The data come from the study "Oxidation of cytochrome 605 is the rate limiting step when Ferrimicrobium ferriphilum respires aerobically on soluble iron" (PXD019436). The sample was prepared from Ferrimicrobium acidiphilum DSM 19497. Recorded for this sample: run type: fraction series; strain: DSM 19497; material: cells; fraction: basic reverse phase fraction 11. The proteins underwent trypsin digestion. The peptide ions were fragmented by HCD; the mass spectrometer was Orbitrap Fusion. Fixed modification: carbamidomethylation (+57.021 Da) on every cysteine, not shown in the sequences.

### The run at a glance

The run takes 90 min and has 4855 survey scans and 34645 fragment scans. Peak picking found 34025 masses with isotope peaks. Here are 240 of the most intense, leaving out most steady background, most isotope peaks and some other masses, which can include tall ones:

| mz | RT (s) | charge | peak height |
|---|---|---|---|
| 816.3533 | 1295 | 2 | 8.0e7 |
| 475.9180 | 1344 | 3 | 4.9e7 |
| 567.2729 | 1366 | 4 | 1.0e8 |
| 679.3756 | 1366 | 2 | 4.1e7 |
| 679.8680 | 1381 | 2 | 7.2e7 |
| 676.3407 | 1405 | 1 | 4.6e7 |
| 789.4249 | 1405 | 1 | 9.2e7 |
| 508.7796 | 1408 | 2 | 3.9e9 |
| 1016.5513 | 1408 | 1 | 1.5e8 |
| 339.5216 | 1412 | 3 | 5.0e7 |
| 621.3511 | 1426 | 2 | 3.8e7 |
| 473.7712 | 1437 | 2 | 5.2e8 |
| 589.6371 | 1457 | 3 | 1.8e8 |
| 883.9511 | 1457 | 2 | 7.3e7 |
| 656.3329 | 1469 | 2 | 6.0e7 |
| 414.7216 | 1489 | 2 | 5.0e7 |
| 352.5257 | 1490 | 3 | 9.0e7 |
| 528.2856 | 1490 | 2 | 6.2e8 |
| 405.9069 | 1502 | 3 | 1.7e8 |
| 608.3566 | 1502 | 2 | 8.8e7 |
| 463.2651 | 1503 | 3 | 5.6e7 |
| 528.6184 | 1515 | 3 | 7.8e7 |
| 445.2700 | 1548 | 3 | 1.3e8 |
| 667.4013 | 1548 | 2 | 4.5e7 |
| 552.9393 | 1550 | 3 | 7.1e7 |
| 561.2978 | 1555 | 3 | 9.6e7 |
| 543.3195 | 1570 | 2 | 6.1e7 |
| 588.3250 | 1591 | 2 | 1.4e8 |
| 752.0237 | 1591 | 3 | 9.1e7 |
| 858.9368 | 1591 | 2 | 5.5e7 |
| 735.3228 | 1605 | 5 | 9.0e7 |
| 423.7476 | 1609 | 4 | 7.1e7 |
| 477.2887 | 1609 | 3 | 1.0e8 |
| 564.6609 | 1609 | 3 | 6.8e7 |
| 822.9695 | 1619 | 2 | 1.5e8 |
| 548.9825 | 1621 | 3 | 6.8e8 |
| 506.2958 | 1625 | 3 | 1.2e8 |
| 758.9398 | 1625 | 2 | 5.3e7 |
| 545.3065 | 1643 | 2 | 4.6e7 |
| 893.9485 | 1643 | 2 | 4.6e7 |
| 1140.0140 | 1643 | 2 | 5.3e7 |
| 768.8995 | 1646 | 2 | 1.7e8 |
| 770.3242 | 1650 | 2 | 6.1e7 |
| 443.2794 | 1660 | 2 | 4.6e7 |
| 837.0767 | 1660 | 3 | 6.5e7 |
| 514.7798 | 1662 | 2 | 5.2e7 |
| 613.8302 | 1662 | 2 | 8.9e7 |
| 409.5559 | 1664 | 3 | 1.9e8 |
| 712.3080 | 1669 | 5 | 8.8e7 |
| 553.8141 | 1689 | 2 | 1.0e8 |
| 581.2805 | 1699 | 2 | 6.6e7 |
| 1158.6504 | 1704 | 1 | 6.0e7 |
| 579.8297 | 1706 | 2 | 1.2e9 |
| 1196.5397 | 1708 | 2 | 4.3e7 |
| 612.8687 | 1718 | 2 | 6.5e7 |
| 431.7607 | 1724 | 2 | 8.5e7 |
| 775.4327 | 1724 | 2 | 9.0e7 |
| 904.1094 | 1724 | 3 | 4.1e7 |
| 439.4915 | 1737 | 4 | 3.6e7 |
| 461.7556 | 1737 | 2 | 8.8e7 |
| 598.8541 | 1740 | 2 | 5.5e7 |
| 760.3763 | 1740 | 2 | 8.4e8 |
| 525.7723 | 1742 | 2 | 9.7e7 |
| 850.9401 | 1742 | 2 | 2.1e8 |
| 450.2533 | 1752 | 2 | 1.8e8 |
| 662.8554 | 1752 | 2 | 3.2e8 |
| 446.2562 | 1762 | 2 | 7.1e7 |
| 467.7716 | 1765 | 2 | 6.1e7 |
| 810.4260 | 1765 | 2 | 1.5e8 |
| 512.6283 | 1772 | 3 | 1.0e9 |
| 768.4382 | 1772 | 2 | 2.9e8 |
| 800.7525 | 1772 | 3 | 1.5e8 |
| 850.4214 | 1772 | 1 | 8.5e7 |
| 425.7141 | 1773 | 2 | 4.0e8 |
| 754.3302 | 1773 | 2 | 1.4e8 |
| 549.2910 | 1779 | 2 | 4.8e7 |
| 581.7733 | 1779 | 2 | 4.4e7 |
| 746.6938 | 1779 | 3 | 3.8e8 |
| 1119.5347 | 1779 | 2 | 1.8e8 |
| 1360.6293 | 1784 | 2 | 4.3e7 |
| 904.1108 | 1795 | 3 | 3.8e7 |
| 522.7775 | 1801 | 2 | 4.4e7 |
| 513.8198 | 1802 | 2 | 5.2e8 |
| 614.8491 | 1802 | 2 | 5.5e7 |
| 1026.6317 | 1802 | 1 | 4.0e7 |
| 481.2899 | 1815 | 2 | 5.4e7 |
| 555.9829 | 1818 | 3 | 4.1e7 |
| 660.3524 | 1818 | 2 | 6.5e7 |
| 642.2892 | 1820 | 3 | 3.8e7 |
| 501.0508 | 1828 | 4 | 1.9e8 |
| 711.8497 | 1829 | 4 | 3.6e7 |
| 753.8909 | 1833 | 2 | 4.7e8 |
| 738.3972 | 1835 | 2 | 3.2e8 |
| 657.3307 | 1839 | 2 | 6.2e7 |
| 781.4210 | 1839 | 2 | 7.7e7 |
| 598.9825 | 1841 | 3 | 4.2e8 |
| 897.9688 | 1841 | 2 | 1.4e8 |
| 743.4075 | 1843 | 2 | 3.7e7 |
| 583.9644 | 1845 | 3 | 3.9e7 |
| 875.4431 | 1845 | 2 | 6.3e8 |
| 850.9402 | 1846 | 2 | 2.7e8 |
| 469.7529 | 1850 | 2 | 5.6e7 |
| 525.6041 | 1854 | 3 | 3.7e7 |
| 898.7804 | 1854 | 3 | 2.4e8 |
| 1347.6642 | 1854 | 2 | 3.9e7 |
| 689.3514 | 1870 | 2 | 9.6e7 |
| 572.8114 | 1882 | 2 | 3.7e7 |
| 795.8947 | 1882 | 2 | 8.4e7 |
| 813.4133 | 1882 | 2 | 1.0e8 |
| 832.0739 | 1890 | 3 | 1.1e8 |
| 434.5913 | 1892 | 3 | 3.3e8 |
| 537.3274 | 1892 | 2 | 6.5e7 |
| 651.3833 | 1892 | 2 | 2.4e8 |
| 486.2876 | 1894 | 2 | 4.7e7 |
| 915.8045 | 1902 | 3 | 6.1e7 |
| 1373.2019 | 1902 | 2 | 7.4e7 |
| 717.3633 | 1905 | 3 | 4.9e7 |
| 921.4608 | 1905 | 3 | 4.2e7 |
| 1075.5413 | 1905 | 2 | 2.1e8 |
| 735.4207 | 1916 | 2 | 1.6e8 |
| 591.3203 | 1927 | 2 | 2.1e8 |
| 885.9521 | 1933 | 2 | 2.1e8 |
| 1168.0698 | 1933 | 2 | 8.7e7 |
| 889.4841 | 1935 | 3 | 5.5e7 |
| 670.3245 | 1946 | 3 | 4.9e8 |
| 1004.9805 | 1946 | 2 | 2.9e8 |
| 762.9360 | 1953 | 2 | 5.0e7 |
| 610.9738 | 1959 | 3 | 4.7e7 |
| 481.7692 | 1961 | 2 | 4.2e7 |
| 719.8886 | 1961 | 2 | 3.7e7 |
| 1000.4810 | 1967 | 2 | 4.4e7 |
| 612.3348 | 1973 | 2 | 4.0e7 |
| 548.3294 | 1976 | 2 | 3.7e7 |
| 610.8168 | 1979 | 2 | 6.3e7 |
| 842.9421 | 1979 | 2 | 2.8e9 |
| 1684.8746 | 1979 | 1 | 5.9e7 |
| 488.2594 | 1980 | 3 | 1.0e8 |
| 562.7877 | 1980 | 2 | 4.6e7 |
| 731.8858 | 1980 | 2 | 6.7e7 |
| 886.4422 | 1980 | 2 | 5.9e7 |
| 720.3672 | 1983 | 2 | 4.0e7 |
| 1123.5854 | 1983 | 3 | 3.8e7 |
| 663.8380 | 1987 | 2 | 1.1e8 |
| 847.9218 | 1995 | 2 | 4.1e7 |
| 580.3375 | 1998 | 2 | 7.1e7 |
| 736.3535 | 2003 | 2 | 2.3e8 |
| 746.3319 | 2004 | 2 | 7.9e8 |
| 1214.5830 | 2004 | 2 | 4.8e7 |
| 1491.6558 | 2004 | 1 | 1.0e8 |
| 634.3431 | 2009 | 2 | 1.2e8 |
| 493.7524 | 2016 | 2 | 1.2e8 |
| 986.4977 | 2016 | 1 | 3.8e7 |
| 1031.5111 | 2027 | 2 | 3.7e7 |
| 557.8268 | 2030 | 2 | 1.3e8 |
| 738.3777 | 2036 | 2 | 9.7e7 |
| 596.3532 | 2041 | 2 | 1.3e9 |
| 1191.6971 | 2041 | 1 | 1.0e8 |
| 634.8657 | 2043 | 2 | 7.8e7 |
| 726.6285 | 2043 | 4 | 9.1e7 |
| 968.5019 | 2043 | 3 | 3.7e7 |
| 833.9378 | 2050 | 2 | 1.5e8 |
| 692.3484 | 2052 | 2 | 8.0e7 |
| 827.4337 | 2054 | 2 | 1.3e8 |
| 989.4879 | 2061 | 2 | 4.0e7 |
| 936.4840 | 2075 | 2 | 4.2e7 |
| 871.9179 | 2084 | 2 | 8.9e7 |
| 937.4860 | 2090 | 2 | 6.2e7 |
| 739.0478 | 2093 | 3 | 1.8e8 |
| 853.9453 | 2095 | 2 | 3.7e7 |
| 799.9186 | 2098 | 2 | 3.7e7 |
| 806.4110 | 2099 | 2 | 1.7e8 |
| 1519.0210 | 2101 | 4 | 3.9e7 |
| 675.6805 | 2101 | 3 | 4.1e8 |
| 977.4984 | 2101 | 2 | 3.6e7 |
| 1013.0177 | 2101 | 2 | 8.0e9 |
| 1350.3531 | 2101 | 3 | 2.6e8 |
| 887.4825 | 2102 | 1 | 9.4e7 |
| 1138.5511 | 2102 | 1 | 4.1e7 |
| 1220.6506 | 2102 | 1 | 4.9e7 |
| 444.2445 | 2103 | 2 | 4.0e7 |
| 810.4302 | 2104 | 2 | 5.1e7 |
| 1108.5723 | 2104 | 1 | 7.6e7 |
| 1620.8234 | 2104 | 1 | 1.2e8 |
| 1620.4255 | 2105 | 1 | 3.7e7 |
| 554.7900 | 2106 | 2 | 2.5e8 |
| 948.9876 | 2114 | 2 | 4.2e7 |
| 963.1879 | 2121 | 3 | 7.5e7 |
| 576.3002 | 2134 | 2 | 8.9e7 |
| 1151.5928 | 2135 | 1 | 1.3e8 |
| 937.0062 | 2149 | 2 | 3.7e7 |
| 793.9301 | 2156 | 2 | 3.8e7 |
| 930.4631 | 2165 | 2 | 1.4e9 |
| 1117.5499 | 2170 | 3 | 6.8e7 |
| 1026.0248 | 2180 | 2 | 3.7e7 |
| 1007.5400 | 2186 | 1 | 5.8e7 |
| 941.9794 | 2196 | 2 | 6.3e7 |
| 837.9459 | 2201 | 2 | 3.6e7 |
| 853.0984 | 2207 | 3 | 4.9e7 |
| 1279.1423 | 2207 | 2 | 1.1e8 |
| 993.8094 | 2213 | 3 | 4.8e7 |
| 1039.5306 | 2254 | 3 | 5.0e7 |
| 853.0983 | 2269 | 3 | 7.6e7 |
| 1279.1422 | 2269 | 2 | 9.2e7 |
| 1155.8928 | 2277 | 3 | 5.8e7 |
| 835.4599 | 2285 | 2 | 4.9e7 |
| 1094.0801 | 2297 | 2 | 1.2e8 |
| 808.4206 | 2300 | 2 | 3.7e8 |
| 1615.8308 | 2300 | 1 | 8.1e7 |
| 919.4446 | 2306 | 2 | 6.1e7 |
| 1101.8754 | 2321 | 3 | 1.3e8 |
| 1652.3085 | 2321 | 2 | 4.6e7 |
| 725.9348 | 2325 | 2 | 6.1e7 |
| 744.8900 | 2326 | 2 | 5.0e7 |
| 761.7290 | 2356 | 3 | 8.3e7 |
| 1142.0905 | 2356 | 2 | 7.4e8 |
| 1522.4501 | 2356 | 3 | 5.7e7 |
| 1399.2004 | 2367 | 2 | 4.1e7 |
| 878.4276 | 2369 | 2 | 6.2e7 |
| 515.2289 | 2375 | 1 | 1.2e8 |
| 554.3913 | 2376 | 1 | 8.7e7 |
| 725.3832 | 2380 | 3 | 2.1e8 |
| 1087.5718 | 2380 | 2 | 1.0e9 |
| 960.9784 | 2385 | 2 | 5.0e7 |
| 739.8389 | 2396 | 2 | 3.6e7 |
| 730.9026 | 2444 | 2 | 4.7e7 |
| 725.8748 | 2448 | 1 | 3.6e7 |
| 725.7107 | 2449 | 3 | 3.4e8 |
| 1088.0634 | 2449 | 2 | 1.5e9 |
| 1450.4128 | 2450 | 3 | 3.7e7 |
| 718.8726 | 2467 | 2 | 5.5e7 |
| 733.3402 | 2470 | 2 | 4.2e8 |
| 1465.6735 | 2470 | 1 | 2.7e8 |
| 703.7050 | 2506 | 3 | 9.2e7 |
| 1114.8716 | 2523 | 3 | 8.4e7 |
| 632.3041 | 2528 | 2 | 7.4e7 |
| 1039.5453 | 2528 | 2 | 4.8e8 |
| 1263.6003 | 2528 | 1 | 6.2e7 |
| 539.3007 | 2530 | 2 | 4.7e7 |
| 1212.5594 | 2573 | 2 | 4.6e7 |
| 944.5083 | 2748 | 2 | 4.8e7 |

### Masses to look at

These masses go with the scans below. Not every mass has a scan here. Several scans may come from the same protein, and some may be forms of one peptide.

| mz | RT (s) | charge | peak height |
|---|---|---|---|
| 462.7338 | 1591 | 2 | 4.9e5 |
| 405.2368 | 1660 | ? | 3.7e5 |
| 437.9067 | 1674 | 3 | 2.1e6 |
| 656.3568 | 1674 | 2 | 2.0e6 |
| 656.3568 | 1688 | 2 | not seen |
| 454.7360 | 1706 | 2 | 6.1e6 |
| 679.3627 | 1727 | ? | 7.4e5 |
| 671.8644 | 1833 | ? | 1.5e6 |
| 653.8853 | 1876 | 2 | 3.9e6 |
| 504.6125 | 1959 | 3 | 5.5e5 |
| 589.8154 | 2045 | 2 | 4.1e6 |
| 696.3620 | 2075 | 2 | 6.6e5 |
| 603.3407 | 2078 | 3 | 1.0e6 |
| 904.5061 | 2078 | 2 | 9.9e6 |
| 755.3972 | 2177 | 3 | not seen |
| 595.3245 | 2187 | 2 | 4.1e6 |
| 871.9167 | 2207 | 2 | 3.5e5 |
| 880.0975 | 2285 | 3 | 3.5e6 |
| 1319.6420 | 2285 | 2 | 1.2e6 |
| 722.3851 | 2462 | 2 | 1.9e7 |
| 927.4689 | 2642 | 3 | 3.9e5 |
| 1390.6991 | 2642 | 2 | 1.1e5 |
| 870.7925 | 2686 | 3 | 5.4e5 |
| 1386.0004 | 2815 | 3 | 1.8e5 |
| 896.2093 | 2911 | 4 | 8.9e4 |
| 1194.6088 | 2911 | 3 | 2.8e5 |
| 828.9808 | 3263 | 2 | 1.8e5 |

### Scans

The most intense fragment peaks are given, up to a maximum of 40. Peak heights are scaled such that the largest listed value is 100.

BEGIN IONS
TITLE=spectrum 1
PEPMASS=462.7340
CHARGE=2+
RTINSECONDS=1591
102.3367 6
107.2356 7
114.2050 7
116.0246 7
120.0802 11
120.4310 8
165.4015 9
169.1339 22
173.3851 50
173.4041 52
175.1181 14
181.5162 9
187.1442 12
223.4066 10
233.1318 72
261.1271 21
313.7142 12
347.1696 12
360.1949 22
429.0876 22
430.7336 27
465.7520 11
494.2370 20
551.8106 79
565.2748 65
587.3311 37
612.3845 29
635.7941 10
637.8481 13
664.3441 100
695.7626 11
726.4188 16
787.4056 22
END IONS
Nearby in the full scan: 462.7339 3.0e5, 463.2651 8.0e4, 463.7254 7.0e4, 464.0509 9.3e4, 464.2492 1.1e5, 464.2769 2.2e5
Best match: M[Oxidation]IVAFGDR (prob. 99%)
Source protein: Acyl-homoserine lactone acylase QuiP (quiP, A0A0D8FX35)
Identified fragments: y1 175.1181; y3 347.1696; y4 494.2370; y5 565.2748; y6 664.3441; b2 261.1271; b3 360.1949; a2 233.1318; precursor-CH4SO^2 430.7336; imm. F 120.0802

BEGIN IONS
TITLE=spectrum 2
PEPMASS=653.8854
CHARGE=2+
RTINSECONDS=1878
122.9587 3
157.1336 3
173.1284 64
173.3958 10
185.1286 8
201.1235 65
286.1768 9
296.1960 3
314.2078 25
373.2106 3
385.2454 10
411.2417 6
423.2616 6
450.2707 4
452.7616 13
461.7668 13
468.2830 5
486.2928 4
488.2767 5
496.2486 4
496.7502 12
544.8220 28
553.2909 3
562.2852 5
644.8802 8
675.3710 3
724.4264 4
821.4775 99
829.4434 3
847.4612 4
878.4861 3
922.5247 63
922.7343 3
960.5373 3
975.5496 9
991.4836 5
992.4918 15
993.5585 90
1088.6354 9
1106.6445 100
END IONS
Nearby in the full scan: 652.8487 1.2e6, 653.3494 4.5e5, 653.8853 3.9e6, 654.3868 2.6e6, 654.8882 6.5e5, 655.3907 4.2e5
Best match: TVIATPSTLYIK (prob. 99%)
Source protein: Uncharacterized protein (FEAC_15850, A0A0D8FU46)
Identified fragments: y3 423.2616; y6 724.4264; y7 821.4775; y7^2 411.2417; y8 922.5247; y8^2 461.7668; y9 993.5585; y10 1106.6445; b2 201.1235; b3 314.2078; b4 385.2454; b5 486.2928; y8-H2O^2 452.7616; y9-H2O 975.5496; y9-H2O^2 488.2767; y10-H2O 1088.6354; y10-H2O^2 544.8220; b3-H2O 296.1960; b5-H2O 468.2830; a2 173.1284; precursor-H2O^2 644.8802; internal-IA-CO 157.1336; internal-IA 185.1286; internal-IAT 286.1768; internal-PSTLY 562.2852; internal-PSTLYI 675.3710

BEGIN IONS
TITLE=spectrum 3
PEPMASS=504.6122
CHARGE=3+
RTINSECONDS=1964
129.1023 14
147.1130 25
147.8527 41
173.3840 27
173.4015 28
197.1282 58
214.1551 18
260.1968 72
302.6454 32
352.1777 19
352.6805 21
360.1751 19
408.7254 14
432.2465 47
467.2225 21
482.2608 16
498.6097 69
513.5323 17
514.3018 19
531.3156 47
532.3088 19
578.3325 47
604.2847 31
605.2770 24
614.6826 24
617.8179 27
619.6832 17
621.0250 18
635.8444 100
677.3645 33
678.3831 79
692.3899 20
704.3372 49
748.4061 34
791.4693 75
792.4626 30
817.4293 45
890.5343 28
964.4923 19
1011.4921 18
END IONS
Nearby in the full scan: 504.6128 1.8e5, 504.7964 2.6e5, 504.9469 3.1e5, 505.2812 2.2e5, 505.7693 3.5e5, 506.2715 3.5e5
Best match: QLDGAHVLFVGDLK (prob. 99%)
Source protein: Aspartate carbamoyltransferase (pyrB, A0A0D8FSD5)
Identified fragments: y1 147.1130; y2 260.1968; y4 432.2465; y5 531.3156; y6 678.3831; y7 791.4693; y8 890.5343; y9^2 514.3018; y11^2 578.3325; y12^2 635.8444; y13^2 692.3899; y1-H2O 129.1023; b5-H2O 467.2225; b6-H2O 604.2847; b6-H2O^2 302.6454; b7-NH3 704.3372; b7-H2O^2 352.1777; b8-NH3 817.4293; b8-H2O^2 408.7254; b9-NH3 964.4923; b9-H2O^2 482.2608; b12-H2O^2 617.8179; a2 214.1551; precursor-H2O^3 498.6097

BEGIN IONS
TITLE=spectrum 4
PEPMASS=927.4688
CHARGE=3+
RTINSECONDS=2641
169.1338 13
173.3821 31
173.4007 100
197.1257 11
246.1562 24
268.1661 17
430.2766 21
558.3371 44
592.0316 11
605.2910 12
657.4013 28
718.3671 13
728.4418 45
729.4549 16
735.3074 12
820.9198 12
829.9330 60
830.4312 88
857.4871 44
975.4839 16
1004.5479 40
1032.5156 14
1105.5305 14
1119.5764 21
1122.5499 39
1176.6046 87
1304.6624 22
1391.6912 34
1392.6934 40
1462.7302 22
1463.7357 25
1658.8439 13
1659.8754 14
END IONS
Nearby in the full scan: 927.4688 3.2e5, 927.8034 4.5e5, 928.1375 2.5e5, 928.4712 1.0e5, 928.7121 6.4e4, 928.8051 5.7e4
Best match: LNVDYIEAGFPVASQGDFEAVQAIAR (prob. 99%)
Source protein: 2-isopropylmalate synthase (leuA1, A0A0D8FWY0)
Identified fragments: y2 246.1562; y4 430.2766; y5 558.3371; y6 657.4013; y7 728.4418; y8 857.4871; y9 1004.5479; y10 1119.5764; y11 1176.6046; y12 1304.6624; y13 1391.6912; y14 1462.7302; y16 1658.8439; y16^2 829.9330; b5 605.2910; b6 718.3671; b9 975.4839; b10 1122.5499; y16-H2O^2 820.9198; b10-NH3 1105.5305; internal-PVA 268.1661; y16^2 iso1 830.4312; y13 iso1 1392.6934; y14 iso1 1463.7357

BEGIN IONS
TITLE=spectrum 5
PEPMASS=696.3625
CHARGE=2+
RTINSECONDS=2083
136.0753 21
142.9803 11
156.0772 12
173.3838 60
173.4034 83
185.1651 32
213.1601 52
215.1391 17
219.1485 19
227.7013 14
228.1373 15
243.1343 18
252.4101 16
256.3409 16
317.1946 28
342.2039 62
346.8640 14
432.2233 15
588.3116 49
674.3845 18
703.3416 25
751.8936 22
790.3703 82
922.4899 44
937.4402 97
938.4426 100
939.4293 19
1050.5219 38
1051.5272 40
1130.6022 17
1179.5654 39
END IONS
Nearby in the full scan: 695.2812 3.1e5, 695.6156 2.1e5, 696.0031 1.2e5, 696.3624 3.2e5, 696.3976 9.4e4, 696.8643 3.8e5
Best match: VLEIFSN[Deamidated]GVN[Deamidated]AAR (prob. 99%)
Source protein: Acyl-homoserine lactone acylase QuiP (quiP, A0A0D8FX35)
Identified fragments: y3 317.1946; y4 432.2233; y6 588.3116; y7 703.3416; y8 790.3703; y9 937.4402; y10 1050.5219; y11 1179.5654; b2 213.1601; b3 342.2039; a2 185.1651; internal-LE-CO 215.1391; internal-LE 243.1343; y9 iso1 938.4426; y10 iso1 1051.5272

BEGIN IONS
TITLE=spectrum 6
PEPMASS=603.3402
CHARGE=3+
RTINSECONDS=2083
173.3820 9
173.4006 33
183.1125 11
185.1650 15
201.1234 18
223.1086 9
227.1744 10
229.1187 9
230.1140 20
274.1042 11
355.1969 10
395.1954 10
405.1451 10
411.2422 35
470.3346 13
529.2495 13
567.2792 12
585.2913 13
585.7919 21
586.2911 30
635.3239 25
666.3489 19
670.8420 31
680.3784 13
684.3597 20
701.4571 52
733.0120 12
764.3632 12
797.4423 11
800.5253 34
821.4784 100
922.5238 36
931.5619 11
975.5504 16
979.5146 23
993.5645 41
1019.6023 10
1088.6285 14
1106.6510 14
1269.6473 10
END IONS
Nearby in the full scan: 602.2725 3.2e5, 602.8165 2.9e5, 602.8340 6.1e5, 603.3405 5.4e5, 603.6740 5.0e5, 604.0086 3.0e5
Compared with scan 2, the neutral mass is about 501.24 Da heavier. Shared peaks include that scan's y7, y7^2, y8, y9 and y10.
Best match: Q[Deamidated]VTTATVIATPSTLYIK (prob. 90%)
Source protein: Uncharacterized protein (FEAC_15850, A0A0D8FU46)
Identified fragments: y7 821.4784; y7^2 411.2422; y8 922.5238; y9 993.5645; y10 1106.6510; b2 229.1187; y9-H2O 975.5504; y10-H2O 1088.6285; b6-H2O 585.2913; b7-H2O 684.3597; b8-H2O 797.4423; a2 201.1234

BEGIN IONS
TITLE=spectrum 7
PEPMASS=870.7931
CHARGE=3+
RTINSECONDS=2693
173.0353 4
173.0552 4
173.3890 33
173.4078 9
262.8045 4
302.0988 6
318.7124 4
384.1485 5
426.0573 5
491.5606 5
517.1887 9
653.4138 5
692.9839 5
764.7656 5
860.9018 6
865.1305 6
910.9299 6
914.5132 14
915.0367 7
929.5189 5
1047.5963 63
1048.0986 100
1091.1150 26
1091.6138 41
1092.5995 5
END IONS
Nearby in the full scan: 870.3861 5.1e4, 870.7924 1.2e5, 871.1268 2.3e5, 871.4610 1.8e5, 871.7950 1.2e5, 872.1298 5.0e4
Best match: DGEQSPGISLDVLEKLEIAEQLAR (prob. 60%)
Source protein: 2-isopropylmalate synthase (leuA1, A0A0D8FWY0), if the peptide is right
Identified fragments: y8 929.5189; y19^2 1047.5963; y20^2 1091.1150; b2 173.0552; b3 302.0988; b5 517.1887; precursor-NH3^3 865.1305; y19^2 iso1 1048.0986; y20^2 iso1 1091.6138

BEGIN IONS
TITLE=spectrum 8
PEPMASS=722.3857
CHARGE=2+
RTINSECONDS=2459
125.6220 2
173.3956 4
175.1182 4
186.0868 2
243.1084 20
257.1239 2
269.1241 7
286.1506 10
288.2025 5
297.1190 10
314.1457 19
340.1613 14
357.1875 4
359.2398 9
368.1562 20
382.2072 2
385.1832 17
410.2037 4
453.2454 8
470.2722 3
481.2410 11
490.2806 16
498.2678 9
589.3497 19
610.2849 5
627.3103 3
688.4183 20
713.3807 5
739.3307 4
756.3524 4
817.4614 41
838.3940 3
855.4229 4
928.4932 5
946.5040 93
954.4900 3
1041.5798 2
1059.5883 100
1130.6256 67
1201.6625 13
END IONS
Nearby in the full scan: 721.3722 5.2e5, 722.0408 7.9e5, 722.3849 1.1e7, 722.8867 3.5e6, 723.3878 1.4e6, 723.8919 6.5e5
Best match: AGNAALEEVVMALR (prob. 99%)
Source protein: 2-isopropylmalate synthase (leuA1, A0A0D8FWY0)
Identified fragments: y1 175.1182; y2 288.2025; y3 359.2398; y4 490.2806; y5 589.3497; y6 688.4183; y7 817.4614; y8 946.5040; y9 1059.5883; y10 1130.6256; y11 1201.6625; b3 243.1084; b4 314.1457; b5 385.1832; b6 498.2678; b7 627.3103; b8 756.3524; b9 855.4229; b10 954.4900; y8-H2O 928.4932; y9-H2O 1041.5798; b4-NH3 297.1190; b5-NH3 368.1562; b6-NH3 481.2410; b7-NH3 610.2849; b8-NH3 739.3307; b9-NH3 838.3940; a4 286.1506; a5 357.1875; a6 470.2722; precursor-H2O^2 713.3807; internal-NA 186.0868; internal-NAA 257.1239

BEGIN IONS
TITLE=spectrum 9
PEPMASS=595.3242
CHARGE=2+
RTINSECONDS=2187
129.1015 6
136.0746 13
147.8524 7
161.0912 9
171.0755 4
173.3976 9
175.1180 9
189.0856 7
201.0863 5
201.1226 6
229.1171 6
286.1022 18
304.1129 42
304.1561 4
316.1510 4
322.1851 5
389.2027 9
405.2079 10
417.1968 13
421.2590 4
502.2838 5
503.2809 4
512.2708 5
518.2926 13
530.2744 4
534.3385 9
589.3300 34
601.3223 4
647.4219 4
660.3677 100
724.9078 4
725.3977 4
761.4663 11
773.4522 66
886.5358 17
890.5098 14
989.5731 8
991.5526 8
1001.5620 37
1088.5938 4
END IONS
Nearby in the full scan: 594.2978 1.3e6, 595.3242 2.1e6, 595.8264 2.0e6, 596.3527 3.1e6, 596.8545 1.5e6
Best match: TSN[Deamidated]LLAALTER (prob. 99%)
Source protein: Chromosome partition protein Smc (smc2, A0A0D8FWG2)
Identified fragments: y1 175.1180; y3 405.2079; y4 518.2926; y5 589.3300; y6 660.3677; y7 773.4522; y8 886.5358; y9 1001.5620; y10 1088.5938; b2 189.0856; b3 304.1129; b4 417.1968; b5 530.2744; b6 601.3223; b2-H2O 171.0755; b3-H2O 286.1022; b5-H2O 512.2708; a2 161.0912; a4 389.2027; a5 502.2838; internal-N[Deamidated]L-CO 201.1226; internal-N[Deamidated]L 229.1171; internal-SN[Deamidated]L 316.1510

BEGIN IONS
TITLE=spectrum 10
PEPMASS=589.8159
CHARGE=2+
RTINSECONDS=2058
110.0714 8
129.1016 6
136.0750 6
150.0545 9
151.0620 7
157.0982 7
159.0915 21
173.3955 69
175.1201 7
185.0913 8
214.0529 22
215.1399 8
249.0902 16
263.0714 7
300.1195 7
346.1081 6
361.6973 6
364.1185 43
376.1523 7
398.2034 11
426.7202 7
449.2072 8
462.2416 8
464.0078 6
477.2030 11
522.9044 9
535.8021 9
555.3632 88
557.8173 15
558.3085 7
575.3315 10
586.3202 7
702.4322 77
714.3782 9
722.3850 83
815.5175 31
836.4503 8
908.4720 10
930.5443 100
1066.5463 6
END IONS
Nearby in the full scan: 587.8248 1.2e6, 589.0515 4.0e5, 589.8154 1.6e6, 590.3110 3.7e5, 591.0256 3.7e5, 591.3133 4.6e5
Best match: TM[Oxidation]DLFPVIAR (prob. 99%)
Source protein: Acyl-homoserine lactone acylase QuiP (quiP, A0A0D8FX35)
Identified fragments: y1 175.1201; y5 555.3632; y6 702.4322; y7 815.5175; y8 930.5443; b2 249.0902; b3 364.1185; b4 477.2030; b2-CH4SO 185.0913; b3-CH4SO 300.1195; b3-H2O 346.1081; a4 449.2072; precursor-CH4SO^2 557.8173; internal-M[Oxidation]D 263.0714; internal-M[Oxidation]DL 376.1523

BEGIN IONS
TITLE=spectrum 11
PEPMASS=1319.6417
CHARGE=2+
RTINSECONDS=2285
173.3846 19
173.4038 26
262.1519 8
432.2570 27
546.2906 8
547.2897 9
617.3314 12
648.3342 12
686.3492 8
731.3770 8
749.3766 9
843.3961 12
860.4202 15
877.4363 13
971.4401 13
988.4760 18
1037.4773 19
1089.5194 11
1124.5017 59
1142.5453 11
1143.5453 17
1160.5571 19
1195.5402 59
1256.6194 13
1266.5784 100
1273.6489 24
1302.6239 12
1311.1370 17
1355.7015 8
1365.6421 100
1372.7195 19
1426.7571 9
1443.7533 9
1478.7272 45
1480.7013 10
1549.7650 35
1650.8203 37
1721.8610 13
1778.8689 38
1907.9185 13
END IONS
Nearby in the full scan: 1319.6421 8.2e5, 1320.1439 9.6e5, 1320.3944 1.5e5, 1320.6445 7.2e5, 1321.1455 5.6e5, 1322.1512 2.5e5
Best match: VGFLEANEGATAIVAASCQTTDGLSR (prob. 99%)
Source protein: Uncharacterized protein (FEAC_15850, A0A0D8FU46)
Identified fragments: y2 262.1519; y4 432.2570; y5 547.2897; y6 648.3342; y7 749.3766; y8 877.4363; y9 1037.4773; y10 1124.5017; y11 1195.5402; y12 1266.5784; y13 1365.6421; y14 1478.7272; y15 1549.7650; y16 1650.8203; y17 1721.8610; y18 1778.8689; y19 1907.9185; b5 546.2906; b6 617.3314; b7 731.3770; b8 860.4202; b10 988.4760; b11 1089.5194; b12 1160.5571; b13 1273.6489; b14 1372.7195; b15 1443.7533; b8-NH3 843.3961; b10-NH3 971.4401; b12-H2O 1142.5453; b12-NH3 1143.5453; b13-NH3 1256.6194; b14-NH3 1355.7015; precursor-NH3^2 1311.1370

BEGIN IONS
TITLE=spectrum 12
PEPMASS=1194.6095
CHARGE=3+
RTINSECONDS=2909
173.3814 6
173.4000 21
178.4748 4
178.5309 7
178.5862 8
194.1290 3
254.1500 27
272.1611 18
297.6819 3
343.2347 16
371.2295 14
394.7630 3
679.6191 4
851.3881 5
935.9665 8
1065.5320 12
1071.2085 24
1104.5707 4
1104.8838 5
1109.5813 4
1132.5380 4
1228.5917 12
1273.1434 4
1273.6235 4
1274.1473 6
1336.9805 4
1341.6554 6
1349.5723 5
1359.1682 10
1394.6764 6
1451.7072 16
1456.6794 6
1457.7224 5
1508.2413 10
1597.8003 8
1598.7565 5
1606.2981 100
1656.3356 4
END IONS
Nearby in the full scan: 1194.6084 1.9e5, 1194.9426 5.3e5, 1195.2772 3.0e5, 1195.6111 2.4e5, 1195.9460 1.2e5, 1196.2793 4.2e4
Best match: ASLVPVINAGDGAAEHPTQALLDIYTIEEEFAAR (prob. 90%)
Source protein: Aspartate carbamoyltransferase (pyrB, A0A0D8FSD5)
Identified fragments: y7 851.3881; y9 1065.5320; y10 1228.5917; y11 1341.6554; y12 1456.6794; y23^2 1273.1434; y25^2 1359.1682; y26^2 1394.6764; y27^2 1451.7072; y28^2 1508.2413; y30^2 1606.2981; b3 272.1611; b4 371.2295; y30-NH3^2 1597.8003; b3-H2O 254.1500; a4 343.2347

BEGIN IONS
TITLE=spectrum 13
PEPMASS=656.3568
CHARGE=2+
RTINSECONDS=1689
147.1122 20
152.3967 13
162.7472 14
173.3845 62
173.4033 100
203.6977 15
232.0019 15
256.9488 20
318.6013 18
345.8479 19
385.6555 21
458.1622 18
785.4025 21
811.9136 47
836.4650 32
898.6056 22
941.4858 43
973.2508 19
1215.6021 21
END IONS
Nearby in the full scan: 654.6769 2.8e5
Best match: GSLLGVQFHPEK (prob. 90%)
Source protein: Imidazole glycerol phosphate synthase subunit HisH (hisH, A0A0D8FUL6)
Identified fragments: y1 147.1122; y6 785.4025; y8 941.4858

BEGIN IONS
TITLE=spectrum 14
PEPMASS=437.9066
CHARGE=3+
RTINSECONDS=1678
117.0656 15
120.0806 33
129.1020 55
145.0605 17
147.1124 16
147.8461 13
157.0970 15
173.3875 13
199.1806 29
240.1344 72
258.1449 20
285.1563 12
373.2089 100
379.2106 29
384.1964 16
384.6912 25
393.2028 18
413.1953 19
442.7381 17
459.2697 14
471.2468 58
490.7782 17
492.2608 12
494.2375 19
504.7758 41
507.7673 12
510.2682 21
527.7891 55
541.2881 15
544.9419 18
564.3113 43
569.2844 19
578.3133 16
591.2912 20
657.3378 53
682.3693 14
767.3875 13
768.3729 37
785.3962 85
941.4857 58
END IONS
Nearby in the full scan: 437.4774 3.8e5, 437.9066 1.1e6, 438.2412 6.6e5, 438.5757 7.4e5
Same neutral mass as scan 13, in a different charge state and at about the same time. Shared peaks include that scan's y1, y6 and y8.
Best match: GSLLGVQFHPEK (prob. 99%)
Source protein: Imidazole glycerol phosphate synthase subunit HisH (hisH, A0A0D8FUL6)
Identified fragments: y1 147.1124; y3 373.2089; y4 510.2682; y5 657.3378; y6 785.3962; y6^2 393.2028; y7^2 442.7381; y8 941.4857; y8^2 471.2468; y9^2 527.7891; b2 145.0605; b3 258.1449; y1-H2O 129.1020; y4-H2O 492.2608; y6-H2O 767.3875; y6-NH3 768.3729; y6-H2O^2 384.1964; y6-NH3^2 384.6912; b3-H2O 240.1344; a2 117.0656; internal-GV 157.0970; internal-GVQ 285.1563; internal-QFH 413.1953; imm. F 120.0806

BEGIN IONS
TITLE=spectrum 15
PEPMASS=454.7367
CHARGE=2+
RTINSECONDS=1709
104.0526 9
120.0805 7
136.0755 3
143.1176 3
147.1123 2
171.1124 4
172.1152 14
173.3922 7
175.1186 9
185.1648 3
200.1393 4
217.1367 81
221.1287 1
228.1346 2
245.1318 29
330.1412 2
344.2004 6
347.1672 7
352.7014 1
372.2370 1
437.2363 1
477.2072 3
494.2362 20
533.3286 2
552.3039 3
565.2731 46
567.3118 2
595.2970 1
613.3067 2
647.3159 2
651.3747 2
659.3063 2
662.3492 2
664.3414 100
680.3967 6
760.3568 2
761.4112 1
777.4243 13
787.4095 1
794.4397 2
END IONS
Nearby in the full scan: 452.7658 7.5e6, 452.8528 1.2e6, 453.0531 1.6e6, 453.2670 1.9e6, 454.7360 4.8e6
Compared with scan 1, this peptide measures about 15.99 Da lighter. Shared peaks include that scan's y1, y3, y4, y5 and y6. Shifted by that mass: that scan's b2 to 245.1318, b3 to 344.2004.
Best match: MIVAFGDR (prob. 99%)
Source protein: Acyl-homoserine lactone acylase QuiP (quiP, A0A0D8FX35)
Identified fragments: y1 175.1186; y3 347.1672; y4 494.2362; y5 565.2731; y6 664.3414; y7 777.4243; b2 245.1318; b3 344.2004; y3-NH3 330.1412; y4-NH3 477.2072; y6-NH3 647.3159; a2 217.1367; internal-VA-CO 143.1176; internal-VA 171.1124; imm. M 104.0526; imm. F 120.0805

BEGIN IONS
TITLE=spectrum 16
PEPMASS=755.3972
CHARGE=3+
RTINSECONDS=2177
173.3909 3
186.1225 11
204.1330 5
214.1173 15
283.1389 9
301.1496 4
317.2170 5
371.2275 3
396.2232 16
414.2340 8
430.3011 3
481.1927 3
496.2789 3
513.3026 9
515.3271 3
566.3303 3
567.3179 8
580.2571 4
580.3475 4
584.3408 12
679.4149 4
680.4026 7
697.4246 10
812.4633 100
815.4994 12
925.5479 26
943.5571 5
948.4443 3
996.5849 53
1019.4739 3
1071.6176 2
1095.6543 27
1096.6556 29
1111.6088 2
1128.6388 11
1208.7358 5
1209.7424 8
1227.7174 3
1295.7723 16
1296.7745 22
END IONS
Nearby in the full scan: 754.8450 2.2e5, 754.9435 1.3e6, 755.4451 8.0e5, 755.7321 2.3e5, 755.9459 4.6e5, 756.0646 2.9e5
Best match: STYEVIDASAVGQQGSQIILGK (prob. 90%)
Source protein: 2-isopropylmalate synthase (leuA1, A0A0D8FWY0)
Identified fragments: y2 204.1330; y3 317.2170; y4 430.3011; y8 815.4994; y9 943.5571; y10 1071.6176; y11 1128.6388; y12 1227.7174; b4 481.1927; b5 580.2571; y2-H2O 186.1225; y7-NH3^2 371.2275; y9-H2O 925.5479; y11-NH3 1111.6088; b9-H2O 948.4443; b10-H2O 1019.4739
Looks chimeric with: NVSLVALPAEAGIVR (2+, m/z 754.94): b2 214.1173; b3 301.1496; b4 414.2340; b5 513.3026; y5 515.3271; b6 584.3408; b7 697.4246; y8 812.4633; y10 996.5849; y11 1095.6543; y12 1208.7358; y13 1295.7723

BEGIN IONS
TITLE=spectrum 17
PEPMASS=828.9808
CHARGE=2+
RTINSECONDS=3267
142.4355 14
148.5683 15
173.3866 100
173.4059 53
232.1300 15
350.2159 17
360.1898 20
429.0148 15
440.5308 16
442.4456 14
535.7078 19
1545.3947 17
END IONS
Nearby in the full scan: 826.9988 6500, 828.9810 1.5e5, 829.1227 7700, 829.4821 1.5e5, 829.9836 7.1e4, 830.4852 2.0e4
Best match: VISTVAATLQSLIQNV (prob. 60%)
Source protein: Flagellar hook-associated protein 1 (flgK, A0A0D8FUX2), if the peptide is right
Identified fragments: y2 232.1300; y3 360.1898

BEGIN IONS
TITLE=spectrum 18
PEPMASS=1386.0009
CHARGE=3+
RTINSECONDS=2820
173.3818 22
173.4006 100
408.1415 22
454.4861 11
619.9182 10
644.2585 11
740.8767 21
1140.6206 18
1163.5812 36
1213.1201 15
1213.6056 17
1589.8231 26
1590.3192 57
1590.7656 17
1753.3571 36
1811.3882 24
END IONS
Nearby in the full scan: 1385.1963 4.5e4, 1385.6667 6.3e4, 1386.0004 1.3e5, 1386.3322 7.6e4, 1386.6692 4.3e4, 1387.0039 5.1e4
Best match: EIYEDPDDPDESVLLVANDRFELPGWPSNTPIADLGR via the M+1 peak (prob. 60%)
Source protein: phosphoribosylaminoimidazolesuccinocarboxamide synthase (purC1, A0A0D8FWD6), if the peptide is right
Identified fragments: y11 1140.6206; y14^2 740.8767; y21^2 1163.5812; y22^2 1213.1201; y29^2 1589.8231; y32^2 1753.3571; internal-YED 408.1415; y29^2 iso1 1590.3192

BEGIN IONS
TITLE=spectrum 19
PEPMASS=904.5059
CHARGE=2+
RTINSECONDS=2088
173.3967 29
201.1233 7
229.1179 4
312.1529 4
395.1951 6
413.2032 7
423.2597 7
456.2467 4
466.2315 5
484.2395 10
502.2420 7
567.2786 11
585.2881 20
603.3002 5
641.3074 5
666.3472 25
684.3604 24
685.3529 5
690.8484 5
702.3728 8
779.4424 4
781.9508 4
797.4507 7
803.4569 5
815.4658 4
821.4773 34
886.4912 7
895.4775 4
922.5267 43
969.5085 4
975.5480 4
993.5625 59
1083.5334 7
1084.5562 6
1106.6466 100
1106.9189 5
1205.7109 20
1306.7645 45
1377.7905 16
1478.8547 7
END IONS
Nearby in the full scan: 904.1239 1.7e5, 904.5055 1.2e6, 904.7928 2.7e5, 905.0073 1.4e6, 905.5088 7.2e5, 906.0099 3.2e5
Same neutral mass as scan 6, in a different charge state and at about the same time. Recurring here: scan 6's b2, y7, y8, y9 and y10.
Best match: Q[Deamidated]VTTATVIATPSTLYIK (prob. 99%)
Source protein: Uncharacterized protein (FEAC_15850, A0A0D8FU46)
Identified fragments: y3 423.2597; y7 821.4773; y8 922.5267; y9 993.5625; y10 1106.6466; y11 1205.7109; y12 1306.7645; y13 1377.7905; y14 1478.8547; b2 229.1179; b6 603.3002; b7 702.3728; b9 886.4912; y7-H2O 803.4569; y9-H2O 975.5480; y15-NH3^2 781.9508; b3-H2O 312.1529; b4-H2O 413.2032; b5-H2O 484.2395; b6-H2O 585.2881; b7-H2O 684.3604; b8-H2O 797.4507; a2 201.1233

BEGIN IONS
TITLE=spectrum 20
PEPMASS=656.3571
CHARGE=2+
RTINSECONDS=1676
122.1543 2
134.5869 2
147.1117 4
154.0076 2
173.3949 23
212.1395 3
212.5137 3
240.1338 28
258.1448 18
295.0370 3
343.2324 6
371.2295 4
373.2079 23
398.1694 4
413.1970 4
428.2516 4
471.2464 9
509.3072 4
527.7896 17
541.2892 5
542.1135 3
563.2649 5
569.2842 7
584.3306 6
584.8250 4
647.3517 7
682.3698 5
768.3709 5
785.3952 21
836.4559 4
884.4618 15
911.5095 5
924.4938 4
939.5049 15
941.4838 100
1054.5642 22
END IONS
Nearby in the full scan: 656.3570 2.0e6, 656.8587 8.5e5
The same precursor as scan 13 and at about the same time. The peaks in common include scan 13's y1, y6 and y8.
Best match: GSLLGVQFHPEK (prob. 99%)
Source protein: Imidazole glycerol phosphate synthase subunit HisH (hisH, A0A0D8FUL6)
Identified fragments: y1 147.1117; y3 373.2079; y6 785.3952; y7 884.4618; y8 941.4838; y8^2 471.2464; y9 1054.5642; y9^2 527.7896; y10^2 584.3306; b3 258.1448; b4 371.2295; b5 428.2516; b9 939.5049; y6-NH3 768.3709; b3-H2O 240.1338; b6-H2O 509.3072; a4 343.2324; a9 911.5095; precursor-H2O^2 647.3517

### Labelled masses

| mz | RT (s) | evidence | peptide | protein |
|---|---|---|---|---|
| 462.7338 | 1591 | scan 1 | M[Oxidation]IVAFGDR | quiP |
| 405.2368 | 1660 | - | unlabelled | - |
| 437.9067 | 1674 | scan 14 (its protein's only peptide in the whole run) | GSLLGVQFHPEK | hisH (rests on one peptide) |
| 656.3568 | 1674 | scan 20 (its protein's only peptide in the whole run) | GSLLGVQFHPEK | hisH (rests on one peptide) |
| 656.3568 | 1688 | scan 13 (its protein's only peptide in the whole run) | GSLLGVQFHPEK | hisH (rests on one peptide) |
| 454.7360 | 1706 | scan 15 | MIVAFGDR | quiP |
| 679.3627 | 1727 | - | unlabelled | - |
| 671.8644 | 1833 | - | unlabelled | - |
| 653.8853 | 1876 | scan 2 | TVIATPSTLYIK | Uncharacterized protein (A0A0D8FU46) |
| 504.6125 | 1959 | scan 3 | QLDGAHVLFVGDLK | pyrB |
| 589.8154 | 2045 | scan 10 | TM[Oxidation]DLFPVIAR | quiP |
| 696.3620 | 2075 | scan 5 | VLEIFSN[Deamidated]GVN[Deamidated]AAR | quiP |
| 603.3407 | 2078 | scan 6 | Q[Deamidated]VTTATVIATPSTLYIK | Uncharacterized protein (A0A0D8FU46) |
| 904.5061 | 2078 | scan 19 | Q[Deamidated]VTTATVIATPSTLYIK | Uncharacterized protein (A0A0D8FU46) |
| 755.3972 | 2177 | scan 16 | STYEVIDASAVGQQGSQIILGK | leuA1 |
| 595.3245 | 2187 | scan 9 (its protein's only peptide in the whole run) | TSN[Deamidated]LLAALTER | smc2 (rests on one peptide) |
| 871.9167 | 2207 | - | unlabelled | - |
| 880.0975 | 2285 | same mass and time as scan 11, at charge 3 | VGFLEANEGATAIVAASCQTTDGLSR | Uncharacterized protein (A0A0D8FU46) |
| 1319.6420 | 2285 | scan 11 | VGFLEANEGATAIVAASCQTTDGLSR | Uncharacterized protein (A0A0D8FU46) |
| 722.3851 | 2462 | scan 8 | AGNAALEEVVMALR | leuA1 |
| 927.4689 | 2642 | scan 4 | LNVDYIEAGFPVASQGDFEAVQAIAR | leuA1 |
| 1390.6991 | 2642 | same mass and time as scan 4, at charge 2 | LNVDYIEAGFPVASQGDFEAVQAIAR | leuA1 |
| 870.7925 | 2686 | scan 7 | DGEQSPGISLDVLEKLEIAEQLAR (uncertain) | leuA1, if the peptide is right |
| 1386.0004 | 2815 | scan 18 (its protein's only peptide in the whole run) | EIYEDPDDPDESVLLVANDRFELPGWPSNTPIADLGR via the M+1 peak (uncertain) | purC1, if the peptide is right (rests on one peptide) |
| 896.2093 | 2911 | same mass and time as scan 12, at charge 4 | ASLVPVINAGDGAAEHPTQALLDIYTIEEEFAAR | pyrB |
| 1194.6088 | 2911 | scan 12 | ASLVPVINAGDGAAEHPTQALLDIYTIEEEFAAR | pyrB |
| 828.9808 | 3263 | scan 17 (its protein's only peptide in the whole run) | VISTVAATLQSLIQNV (uncertain) | flgK, if the peptide is right (rests on one peptide) |

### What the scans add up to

- Scans 1, 5, 10 and 15: 3 peptides of Acyl-homoserine lactone acylase QuiP (quiP, A0A0D8FX35). These scans cover residues 152-164, 224-233 and 764-771 of its 821 residues.
- Scans 2, 6, 11 and 19: 3 peptides of Uncharacterized protein (FEAC_15850, A0A0D8FU46). These scans cover residues 119-144 and 166-182 of its 203 residues.
- Scans 3 and 12: 2 peptides of Aspartate carbamoyltransferase (pyrB, A0A0D8FSD5). These scans cover residues 120-153 and 156-169 of its 334 residues.
- Scans 4, 8 and 16: 3 peptides of 2-isopropylmalate synthase (leuA1, A0A0D8FWY0). These scans cover residues 38-63, 234-247 and 308-329 of its 511 residues. Scan 7 may belong here too.